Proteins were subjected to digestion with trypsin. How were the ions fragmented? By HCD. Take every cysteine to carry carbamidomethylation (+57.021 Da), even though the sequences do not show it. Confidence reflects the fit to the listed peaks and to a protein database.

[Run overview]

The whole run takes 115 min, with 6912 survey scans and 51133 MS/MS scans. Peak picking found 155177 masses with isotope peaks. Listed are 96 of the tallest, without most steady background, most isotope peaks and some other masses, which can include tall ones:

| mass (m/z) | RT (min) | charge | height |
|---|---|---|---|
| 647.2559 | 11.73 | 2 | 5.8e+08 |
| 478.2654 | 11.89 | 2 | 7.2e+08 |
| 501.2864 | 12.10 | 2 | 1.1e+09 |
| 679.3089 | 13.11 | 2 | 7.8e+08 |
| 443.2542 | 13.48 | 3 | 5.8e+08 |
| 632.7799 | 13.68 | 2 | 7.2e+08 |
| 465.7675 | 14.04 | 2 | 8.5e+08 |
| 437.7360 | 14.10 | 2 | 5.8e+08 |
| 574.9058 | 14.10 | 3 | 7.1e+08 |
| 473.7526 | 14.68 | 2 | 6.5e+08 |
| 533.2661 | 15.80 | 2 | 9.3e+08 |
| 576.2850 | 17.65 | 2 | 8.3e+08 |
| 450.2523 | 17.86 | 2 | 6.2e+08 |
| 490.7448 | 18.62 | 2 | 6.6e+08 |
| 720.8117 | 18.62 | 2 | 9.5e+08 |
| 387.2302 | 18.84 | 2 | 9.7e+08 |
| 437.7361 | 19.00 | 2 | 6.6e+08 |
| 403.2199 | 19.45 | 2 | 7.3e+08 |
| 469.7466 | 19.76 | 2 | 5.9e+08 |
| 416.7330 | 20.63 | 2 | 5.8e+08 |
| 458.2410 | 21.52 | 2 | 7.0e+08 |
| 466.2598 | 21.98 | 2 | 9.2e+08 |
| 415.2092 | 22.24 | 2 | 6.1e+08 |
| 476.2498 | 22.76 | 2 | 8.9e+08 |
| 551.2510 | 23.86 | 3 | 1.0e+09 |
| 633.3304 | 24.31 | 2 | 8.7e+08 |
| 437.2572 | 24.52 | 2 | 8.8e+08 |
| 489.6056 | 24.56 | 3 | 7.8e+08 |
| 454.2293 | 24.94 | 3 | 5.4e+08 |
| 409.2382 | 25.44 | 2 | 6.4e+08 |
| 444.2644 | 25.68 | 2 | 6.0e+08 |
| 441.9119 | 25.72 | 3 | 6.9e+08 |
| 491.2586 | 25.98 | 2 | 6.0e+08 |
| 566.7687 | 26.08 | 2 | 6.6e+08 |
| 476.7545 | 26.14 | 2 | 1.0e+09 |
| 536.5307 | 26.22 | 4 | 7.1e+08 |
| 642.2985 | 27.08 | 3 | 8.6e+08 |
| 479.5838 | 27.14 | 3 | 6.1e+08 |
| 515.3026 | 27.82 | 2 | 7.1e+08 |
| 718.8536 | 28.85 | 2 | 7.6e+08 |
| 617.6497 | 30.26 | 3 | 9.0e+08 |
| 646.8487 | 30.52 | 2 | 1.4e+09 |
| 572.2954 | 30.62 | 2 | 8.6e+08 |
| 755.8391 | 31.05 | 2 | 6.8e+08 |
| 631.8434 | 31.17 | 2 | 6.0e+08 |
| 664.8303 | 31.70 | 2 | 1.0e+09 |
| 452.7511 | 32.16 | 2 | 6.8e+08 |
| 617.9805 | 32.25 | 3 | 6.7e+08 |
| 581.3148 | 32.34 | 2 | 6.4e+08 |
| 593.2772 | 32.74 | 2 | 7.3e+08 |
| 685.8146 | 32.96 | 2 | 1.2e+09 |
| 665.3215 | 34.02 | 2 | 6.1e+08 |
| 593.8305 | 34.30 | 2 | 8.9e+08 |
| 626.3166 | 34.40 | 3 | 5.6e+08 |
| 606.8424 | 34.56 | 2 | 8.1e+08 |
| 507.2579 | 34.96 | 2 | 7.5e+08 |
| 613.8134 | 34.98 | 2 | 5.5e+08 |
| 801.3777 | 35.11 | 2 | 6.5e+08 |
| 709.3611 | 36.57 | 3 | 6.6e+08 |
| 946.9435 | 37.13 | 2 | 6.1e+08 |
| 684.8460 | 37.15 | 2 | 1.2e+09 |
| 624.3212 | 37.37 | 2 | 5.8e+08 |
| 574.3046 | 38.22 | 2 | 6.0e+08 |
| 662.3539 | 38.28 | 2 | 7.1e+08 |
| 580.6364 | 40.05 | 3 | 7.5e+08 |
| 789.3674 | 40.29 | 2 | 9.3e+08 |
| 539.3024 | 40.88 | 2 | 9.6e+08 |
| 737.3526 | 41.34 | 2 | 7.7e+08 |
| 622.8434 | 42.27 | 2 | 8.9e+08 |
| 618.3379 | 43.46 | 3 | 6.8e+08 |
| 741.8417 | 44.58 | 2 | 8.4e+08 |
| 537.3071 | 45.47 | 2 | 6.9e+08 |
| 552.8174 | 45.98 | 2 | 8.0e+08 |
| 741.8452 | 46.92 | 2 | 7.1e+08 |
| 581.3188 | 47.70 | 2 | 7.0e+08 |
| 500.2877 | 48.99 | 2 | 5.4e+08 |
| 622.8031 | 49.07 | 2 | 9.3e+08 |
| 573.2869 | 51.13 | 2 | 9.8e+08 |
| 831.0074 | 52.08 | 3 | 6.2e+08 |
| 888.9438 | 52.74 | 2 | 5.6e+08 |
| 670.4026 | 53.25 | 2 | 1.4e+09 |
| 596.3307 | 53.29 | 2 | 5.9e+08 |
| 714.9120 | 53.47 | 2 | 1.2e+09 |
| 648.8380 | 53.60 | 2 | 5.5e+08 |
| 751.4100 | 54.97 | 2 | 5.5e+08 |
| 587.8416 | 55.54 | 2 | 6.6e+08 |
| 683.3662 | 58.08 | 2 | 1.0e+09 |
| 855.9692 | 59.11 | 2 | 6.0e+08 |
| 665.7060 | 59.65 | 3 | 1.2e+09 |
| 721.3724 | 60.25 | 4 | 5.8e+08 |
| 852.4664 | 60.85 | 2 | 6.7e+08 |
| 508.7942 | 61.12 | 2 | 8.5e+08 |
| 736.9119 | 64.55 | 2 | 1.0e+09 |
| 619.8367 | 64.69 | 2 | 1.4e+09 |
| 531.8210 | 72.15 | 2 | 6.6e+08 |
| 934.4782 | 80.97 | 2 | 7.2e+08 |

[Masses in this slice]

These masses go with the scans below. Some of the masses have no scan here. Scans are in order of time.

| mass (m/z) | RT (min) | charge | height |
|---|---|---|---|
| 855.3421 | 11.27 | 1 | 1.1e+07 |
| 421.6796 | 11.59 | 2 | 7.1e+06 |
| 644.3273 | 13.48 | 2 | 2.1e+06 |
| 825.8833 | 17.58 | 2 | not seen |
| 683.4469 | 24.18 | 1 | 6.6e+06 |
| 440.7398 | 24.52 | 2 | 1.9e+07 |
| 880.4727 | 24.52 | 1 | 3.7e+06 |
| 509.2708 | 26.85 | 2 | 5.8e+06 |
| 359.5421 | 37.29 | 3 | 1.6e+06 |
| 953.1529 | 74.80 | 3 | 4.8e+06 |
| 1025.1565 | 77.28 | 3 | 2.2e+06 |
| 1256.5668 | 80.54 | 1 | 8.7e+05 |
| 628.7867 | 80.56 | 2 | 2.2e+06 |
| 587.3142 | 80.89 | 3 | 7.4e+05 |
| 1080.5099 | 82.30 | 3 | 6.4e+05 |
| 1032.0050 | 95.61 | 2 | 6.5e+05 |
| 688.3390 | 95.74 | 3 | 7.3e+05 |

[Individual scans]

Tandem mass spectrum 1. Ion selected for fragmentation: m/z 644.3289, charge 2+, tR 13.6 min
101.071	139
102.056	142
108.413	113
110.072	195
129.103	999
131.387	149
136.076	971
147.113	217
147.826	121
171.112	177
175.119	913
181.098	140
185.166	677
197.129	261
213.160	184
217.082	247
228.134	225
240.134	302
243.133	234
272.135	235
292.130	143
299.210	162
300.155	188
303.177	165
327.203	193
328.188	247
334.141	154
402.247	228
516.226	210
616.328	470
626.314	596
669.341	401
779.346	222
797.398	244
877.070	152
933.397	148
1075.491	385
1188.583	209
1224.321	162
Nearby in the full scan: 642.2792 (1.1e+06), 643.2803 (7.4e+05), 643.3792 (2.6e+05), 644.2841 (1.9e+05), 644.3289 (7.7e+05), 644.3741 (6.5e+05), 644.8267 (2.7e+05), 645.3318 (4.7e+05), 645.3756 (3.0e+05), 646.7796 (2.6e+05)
Best hit: VLDYQTQQHR (99%)
Identified fragments: 101.071 Imm-Q; 110.072 Imm-H; 136.076 Imm-Y; 175.119 y(1); 185.166 a(2); 213.160 b(2); 328.188 b(3); 669.341 y(5); 797.398 y(6); 1075.491 y(8); 1188.583 y(9)

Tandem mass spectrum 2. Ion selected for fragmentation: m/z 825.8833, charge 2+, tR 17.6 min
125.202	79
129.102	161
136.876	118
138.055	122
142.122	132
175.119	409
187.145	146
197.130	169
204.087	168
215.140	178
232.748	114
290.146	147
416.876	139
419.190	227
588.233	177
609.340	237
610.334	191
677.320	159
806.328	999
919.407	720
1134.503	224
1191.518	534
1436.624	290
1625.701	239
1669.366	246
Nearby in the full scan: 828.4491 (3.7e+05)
Best hit: LTSGTGSQLGNTDEDR (99%)
Identified fragments: 175.119 y(1); 187.145 a(2); 197.130 b(2)-18; 215.140 b(2); 290.146 y(2); 419.190 y(3); 806.328 y(7); 919.407 y(8); 1134.503 y(10); 1191.518 y(11); 1436.624 y(14)

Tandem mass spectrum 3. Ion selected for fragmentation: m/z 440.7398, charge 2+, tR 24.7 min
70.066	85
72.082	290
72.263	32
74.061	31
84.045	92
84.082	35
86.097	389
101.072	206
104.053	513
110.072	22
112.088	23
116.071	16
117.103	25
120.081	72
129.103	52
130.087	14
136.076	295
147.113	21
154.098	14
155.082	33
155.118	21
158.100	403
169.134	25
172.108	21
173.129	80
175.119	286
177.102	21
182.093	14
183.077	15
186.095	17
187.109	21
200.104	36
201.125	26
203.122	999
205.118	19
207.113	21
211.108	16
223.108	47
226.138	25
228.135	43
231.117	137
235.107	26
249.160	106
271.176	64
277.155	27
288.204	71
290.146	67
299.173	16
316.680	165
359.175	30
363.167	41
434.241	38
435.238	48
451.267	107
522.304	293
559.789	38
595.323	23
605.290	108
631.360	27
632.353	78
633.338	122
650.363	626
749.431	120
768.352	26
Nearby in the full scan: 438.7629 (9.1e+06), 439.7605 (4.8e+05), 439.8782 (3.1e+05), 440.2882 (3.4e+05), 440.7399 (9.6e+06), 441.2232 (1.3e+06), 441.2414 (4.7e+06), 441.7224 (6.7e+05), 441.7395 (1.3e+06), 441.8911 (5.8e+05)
Best hit: MVQAYLR (99%)
Identified fragments: 72.082 Imm-V; 84.045 Imm-Q-17; 86.097 Imm-L/I; 101.072 Imm-Q; 104.053 Imm-M; 112.088 Imm-R-17; 136.076 Imm-Y; 172.108 int(QA-28); 175.119 y(1); 200.104 int(QA); 203.122 a(2); 207.113 int(AY-28); 228.135 int(VQ); 231.117 b(2); 235.107 int(AY); 249.160 int(YL-28); 271.176 y(2)-17; 277.155 int(YL); 288.204 y(2); 299.173 int(VQA); 359.175 b(3); 363.167 int(QAY); 434.241 y(3)-17; 451.267 y(3); 522.304 y(4); 633.338 y(5)-17; 650.363 y(5); 749.431 y(6)

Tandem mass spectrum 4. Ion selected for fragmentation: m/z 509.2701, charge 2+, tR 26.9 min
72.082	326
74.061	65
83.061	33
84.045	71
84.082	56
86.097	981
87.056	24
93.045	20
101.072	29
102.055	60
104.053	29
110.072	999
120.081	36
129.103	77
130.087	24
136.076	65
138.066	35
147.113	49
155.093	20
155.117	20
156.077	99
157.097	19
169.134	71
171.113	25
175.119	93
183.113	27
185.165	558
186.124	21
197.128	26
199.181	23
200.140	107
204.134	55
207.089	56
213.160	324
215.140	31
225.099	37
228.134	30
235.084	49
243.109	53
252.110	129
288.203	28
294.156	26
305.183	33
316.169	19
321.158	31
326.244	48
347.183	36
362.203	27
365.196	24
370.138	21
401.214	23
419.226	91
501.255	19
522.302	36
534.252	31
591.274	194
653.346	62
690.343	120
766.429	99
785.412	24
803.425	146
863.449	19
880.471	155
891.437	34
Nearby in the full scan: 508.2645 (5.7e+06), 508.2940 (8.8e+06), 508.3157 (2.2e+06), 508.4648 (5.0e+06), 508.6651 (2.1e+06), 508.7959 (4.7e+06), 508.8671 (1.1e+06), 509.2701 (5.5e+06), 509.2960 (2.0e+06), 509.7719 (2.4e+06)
Best hit: HNLMAIYR (99%)
Identified fragments: 86.097 Imm-L/I; 87.056 Imm-N; 104.053 Imm-M; 110.072 Imm-H; 136.076 Imm-Y; 175.119 y(1); 200.140 int(NL-28); 228.134 int(NL); 235.084 b(2)-17; 252.110 b(2); 316.169 int(LMA); 321.158 y(2)-17; 347.183 b(3)-18; 365.196 b(3); 522.302 y(4); 653.346 y(5); 766.429 y(6); 863.449 y(7)-17; 880.471 y(7)

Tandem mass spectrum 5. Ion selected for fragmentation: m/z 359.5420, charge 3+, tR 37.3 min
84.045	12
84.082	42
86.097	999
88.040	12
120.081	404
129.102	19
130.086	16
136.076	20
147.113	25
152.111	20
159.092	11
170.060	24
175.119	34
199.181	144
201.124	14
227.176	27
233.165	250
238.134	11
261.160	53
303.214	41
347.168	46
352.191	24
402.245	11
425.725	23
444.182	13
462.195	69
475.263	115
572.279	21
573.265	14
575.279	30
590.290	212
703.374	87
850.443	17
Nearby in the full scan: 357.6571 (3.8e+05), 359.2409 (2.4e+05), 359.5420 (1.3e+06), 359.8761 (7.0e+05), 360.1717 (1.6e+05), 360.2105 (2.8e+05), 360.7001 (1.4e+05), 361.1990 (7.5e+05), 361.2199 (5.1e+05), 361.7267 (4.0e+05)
Best hit: LLFIDGDRK (99%)
Identified fragments: 84.082 Imm-K-17; 86.097 Imm-L/I; 88.040 Imm-D; 120.081 Imm-F; 129.102 y(1)-18; 130.086 y(1)-17; 147.113 y(1); 152.111 y(2)^2+; 199.181 a(2); 227.176 b(2); 233.165 int(LF-28); 238.134 y(4)^2+; 261.160 int(LF); 303.214 y(2); 352.191 y(6)^2+; 425.725 y(7)^2+; 444.182 int(DGDR); 475.263 y(4); 572.279 y(5)-18; 573.265 y(5)-17; 590.290 y(5); 703.374 y(6); 850.443 y(7)

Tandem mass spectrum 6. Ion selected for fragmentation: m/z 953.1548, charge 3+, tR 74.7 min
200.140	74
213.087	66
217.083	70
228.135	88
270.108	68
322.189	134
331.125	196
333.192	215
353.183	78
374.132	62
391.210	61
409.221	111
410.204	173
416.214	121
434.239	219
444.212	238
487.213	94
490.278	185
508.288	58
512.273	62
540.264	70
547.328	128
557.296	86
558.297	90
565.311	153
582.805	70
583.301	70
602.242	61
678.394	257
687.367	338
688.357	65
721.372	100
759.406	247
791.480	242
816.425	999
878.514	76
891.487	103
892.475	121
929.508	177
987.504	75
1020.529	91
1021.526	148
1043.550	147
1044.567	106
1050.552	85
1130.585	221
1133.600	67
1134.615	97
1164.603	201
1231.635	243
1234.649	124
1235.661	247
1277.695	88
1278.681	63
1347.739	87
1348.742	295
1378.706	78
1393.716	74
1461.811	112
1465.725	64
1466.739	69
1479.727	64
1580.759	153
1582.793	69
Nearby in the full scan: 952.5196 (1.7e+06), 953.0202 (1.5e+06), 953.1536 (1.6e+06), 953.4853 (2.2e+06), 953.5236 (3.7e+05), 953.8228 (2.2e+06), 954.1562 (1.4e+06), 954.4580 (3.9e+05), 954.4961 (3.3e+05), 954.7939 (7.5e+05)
Best hit: ALHSVGLLSGDNIDSFTSNIGPDLTWK (99%)
Identified fragments: 200.140 int(NI-28); 213.087 int(PD); 228.135 int(NI); 270.108 int(GPD); 322.189 b(3); 333.192 y(2); 374.132 int(SGDN); 391.210 b(4)-18; 409.221 b(4); 416.214 int(TSNI); 434.239 y(3); 490.278 b(5)-18; 508.288 b(5); 547.328 y(4); 565.311 b(6); 582.805 b(12)^2+; 583.301 b(12)^2+ isotope; 678.394 b(7); 688.357 b(14)-17^2+; 759.406 y(6); 791.480 b(8); 816.425 y(7); 878.514 b(9); 929.508 y(8); 1021.526 b(20)^2+; 1043.550 y(9); 1050.552 b(11); 1130.585 y(10); 1164.603 b(12); 1231.635 y(11); 1277.695 b(13); 1378.706 y(12); 1393.716 y(26)^2+; 1465.725 y(13); 1466.739 y(13) isotope; 1479.727 b(15); 1580.759 y(14)

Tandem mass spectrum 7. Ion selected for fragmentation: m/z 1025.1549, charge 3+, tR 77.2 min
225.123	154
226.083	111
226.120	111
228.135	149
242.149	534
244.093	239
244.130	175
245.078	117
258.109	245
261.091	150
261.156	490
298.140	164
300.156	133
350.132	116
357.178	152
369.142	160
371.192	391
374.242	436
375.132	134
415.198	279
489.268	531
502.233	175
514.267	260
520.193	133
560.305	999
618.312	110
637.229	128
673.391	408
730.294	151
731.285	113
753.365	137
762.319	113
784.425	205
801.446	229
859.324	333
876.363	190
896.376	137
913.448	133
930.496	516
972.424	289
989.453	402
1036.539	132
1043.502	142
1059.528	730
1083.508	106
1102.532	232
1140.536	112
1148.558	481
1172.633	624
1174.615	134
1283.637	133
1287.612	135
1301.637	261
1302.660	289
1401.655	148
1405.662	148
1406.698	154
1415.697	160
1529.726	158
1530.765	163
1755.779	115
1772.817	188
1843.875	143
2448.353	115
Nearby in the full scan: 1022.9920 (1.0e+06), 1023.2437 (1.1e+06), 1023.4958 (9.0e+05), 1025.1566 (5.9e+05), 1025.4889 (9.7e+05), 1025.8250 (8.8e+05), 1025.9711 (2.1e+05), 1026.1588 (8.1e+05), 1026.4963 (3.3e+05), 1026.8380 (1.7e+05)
Best hit: LQEMMENLIQANENNELEEQIADLNK (99%)
Identified fragments: 225.123 b(2)-17; 226.083 int(EN-18); 228.135 int(NL); 242.149 b(2); 244.093 int(EN); 244.130 y(2)-17; 258.109 int(QE); 261.091 int(EM); 261.156 y(2); 300.156 int(IAD); 357.178 int(ENL); 371.192 b(3); 374.242 y(3); 375.132 int(MEN); 489.268 y(4); 502.233 b(4); 520.193 int(QEMM); 560.305 y(5); 673.391 y(6); 762.319 b(6); 784.425 y(7)-17; 801.446 y(7); 859.324 b(7)-17; 876.363 b(7); 913.448 y(8)-17; 930.496 y(8); 972.424 b(8)-17; 989.453 b(8); 1059.528 y(9); 1102.532 b(9); 1172.633 y(10); 1283.637 b(11)-18; 1301.637 b(11); 1415.697 y(12); 1529.726 y(13); 1755.779 b(15)-17; 1772.817 b(15); 1843.875 y(16)

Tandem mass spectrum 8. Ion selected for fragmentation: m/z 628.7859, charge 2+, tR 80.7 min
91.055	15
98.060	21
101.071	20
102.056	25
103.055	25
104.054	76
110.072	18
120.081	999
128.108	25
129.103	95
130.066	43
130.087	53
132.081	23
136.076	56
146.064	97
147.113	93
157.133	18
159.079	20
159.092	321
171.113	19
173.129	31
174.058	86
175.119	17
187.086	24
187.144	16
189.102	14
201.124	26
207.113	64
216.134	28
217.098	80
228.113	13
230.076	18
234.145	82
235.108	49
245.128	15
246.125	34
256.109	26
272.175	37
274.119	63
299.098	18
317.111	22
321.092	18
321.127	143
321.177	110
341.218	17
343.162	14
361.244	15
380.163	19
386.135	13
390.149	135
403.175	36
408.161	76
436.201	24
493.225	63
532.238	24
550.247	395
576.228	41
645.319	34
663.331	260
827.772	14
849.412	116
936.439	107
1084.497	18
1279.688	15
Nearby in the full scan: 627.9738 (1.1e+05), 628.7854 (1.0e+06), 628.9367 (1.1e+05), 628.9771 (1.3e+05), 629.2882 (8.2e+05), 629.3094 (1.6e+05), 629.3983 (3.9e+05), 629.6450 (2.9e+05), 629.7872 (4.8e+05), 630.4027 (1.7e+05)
Best hit: [+42.0106]-MFSWLGGDSSK (99%)
Identified fragments: 104.054 Imm-M; 120.081 Imm-F; 129.103 y(1)-18; 130.087 y(1)-17; 146.064 a(1); 147.113 y(1); 159.092 Imm-W; 171.113 int(LG); 174.058 b(1); 207.113 int(FS-28); 216.134 y(2)-18; 217.098 int(FS-18); 230.076 int(GGD); 234.145 y(2); 235.108 int(FS); 246.125 int(SW-28); 256.109 int(SW-18); 274.119 int(SW); 317.111 int(GGDS); 321.127 b(2); 321.177 y(3); 343.162 int(LGGD); 380.163 a(3); 390.149 b(3)-18; 408.161 b(3); 436.201 y(4); 493.225 y(5); 532.238 y(6)-18; 550.247 y(6); 576.228 b(4)-18; 645.319 y(7)-18; 663.331 y(7); 849.412 y(8); 936.439 y(9)

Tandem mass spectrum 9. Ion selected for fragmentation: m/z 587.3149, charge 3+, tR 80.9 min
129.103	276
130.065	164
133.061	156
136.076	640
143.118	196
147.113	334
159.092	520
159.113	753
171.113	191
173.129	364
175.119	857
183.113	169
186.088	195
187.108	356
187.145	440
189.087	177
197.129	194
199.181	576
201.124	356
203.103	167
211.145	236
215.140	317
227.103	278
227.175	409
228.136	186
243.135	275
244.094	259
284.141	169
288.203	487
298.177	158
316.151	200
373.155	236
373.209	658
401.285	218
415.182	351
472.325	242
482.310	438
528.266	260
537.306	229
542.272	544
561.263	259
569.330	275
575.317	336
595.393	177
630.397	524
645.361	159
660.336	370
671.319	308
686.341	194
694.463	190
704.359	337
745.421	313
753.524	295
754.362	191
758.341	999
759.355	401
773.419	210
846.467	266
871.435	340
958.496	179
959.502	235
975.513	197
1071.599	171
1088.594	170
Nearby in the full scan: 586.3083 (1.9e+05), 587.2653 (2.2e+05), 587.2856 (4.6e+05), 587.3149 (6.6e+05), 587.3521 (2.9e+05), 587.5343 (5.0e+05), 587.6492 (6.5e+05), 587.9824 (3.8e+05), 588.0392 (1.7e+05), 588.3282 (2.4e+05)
Best hit: SVADWILETDGTALLR (99%)
Identified fragments: 159.092 Imm-W; 159.113 a(2); 175.119 y(1); 187.108 b(2); 288.203 y(2); 373.209 y(7)^2+; 401.285 y(3); 472.325 y(4); 630.397 y(6); 745.421 y(7); 846.467 y(8); 975.513 y(9); 1088.594 y(10)

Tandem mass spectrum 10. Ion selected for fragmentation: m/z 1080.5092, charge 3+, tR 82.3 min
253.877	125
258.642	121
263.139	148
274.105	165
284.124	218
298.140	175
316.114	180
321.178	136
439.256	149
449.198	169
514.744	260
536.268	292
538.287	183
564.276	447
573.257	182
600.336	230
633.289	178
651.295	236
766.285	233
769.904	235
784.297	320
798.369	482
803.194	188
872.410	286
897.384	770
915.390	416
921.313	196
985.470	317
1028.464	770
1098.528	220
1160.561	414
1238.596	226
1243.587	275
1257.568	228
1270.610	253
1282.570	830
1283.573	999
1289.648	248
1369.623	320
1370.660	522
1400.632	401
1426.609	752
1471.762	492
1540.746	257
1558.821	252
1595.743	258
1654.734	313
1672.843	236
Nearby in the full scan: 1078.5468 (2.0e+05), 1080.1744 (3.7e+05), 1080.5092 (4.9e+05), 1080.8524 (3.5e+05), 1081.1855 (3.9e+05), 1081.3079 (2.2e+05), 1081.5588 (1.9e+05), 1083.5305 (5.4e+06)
Best hit: MHEETSSILVDSAIADLGSPSNWFDNTSSK at M+1 (90%)
Identified fragments: 274.105 int(DSA); 321.178 y(3); 449.198 b(8)-18^2+; 514.744 b(9)^2+; 536.268 y(5); 564.276 b(10)^2+; 633.289 y(6)-18; 651.295 y(6); 784.297 b(7)-18; 798.369 y(7); 897.384 b(8)-18; 915.390 b(8); 1028.464 b(9); 1282.570 y(11); 1283.573 y(11) isotope; 1369.623 y(12); 1400.632 b(13); 1426.609 y(13); 1654.734 y(15)

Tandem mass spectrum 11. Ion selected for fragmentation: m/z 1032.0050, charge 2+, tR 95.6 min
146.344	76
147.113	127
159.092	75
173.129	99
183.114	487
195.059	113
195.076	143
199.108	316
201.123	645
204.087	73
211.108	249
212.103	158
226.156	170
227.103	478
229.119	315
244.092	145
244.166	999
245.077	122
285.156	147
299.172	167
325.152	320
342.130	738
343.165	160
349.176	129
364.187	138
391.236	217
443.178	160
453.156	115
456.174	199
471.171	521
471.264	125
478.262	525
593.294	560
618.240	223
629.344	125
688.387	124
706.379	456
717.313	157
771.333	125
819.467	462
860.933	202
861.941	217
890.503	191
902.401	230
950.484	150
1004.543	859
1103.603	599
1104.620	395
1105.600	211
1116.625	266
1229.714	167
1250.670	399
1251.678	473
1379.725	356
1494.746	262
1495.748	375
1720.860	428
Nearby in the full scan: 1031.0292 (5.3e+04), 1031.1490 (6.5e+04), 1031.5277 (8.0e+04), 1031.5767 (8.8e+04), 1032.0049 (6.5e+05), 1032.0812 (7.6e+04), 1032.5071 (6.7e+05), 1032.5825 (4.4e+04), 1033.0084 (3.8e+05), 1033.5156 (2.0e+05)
Best hit: EVNPEDEFVNAIIDSFPK (99%)
Identified fragments: 147.113 y(1); 199.108 int(PE-28); 201.123 a(2); 211.108 b(2)-18; 212.103 int(NP); 226.156 y(2)-18; 227.103 int(PE); 229.119 b(2); 244.166 y(2); 245.077 int(ED); 285.156 int(VNA); 299.172 int(NAI); 325.152 b(3)-18; 342.130 int(PED); 343.165 b(3); 391.236 y(3); 456.174 int(NPED); 471.171 int(PEDE); 478.262 y(4); 593.294 y(5); 618.240 int(PEDEF); 706.379 y(6); 717.313 int(PEDEFV); 819.467 y(7); 860.933 y(15)^2+; 890.503 y(8); 1004.543 y(9); 1103.603 y(10); 1250.670 y(11); 1251.678 y(11) isotope; 1379.725 y(12); 1494.746 y(13); 1495.748 y(13) isotope; 1720.860 y(15)

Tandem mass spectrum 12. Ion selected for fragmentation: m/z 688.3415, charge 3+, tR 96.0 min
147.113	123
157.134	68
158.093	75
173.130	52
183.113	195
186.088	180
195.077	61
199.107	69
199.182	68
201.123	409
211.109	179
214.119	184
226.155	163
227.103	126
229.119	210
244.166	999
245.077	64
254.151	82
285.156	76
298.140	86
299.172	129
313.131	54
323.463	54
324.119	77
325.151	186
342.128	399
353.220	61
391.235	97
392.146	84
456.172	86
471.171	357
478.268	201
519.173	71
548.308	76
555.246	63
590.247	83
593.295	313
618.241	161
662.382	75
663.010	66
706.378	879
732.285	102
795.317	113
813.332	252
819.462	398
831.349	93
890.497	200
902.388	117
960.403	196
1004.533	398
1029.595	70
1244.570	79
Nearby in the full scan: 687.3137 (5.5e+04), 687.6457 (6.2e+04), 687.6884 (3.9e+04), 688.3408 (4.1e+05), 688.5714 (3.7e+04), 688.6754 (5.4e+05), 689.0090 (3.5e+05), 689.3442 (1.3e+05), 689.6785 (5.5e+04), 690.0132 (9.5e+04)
The same neutral mass as scan 11, at another charge and at about the same time. Recurring here: that scan's y(1), y(2), y(3), y(4), y(5), y(6), y(7) and y(8).
Best hit: EVNPEDEFVNAIIDSFPK (99%)
Identified fragments: 147.113 y(1); 158.093 int(NA-28); 186.088 int(NA); 199.107 int(PE-28); 201.123 a(2); 211.109 b(2)-18; 214.119 int(VN); 226.155 y(2)-18; 227.103 int(PE); 229.119 b(2); 244.166 y(2); 245.077 int(ED); 285.156 int(VNA); 299.172 int(NAI); 324.119 int(PED-18); 325.151 b(3)-18; 342.128 int(PED); 391.235 y(3); 392.146 int(DEF); 456.172 int(NPED); 471.171 int(PEDE); 478.268 y(4); 593.295 y(5); 618.241 int(PEDEF); 706.378 y(6); 795.317 b(7)-18; 813.332 b(7); 819.462 y(7); 890.497 y(8); 960.403 b(8)

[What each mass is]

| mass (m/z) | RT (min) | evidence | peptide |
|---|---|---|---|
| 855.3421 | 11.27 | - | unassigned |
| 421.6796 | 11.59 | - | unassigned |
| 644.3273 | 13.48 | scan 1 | VLDYQTQQHR |
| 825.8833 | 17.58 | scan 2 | LTSGTGSQLGNTDEDR |
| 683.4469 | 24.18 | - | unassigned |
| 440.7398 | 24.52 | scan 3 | MVQAYLR |
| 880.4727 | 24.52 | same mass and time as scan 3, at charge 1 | MVQAYLR |
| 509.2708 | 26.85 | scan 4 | HNLMAIYR |
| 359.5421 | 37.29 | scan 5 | LLFIDGDRK |
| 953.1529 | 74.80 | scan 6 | ALHSVGLLSGDNIDSFTSNIGPDLTWK |
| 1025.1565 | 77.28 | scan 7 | LQEMMENLIQANENNELEEQIADLNK |
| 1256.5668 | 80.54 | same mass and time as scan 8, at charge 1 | [+42.0106]-MFSWLGGDSSK |
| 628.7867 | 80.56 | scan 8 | [+42.0106]-MFSWLGGDSSK |
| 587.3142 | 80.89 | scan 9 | SVADWILETDGTALLR |
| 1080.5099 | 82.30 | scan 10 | MHEETSSILVDSAIADLGSPSNWFDNTSSK at M+1 |
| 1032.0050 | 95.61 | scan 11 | EVNPEDEFVNAIIDSFPK |
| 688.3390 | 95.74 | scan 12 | EVNPEDEFVNAIIDSFPK |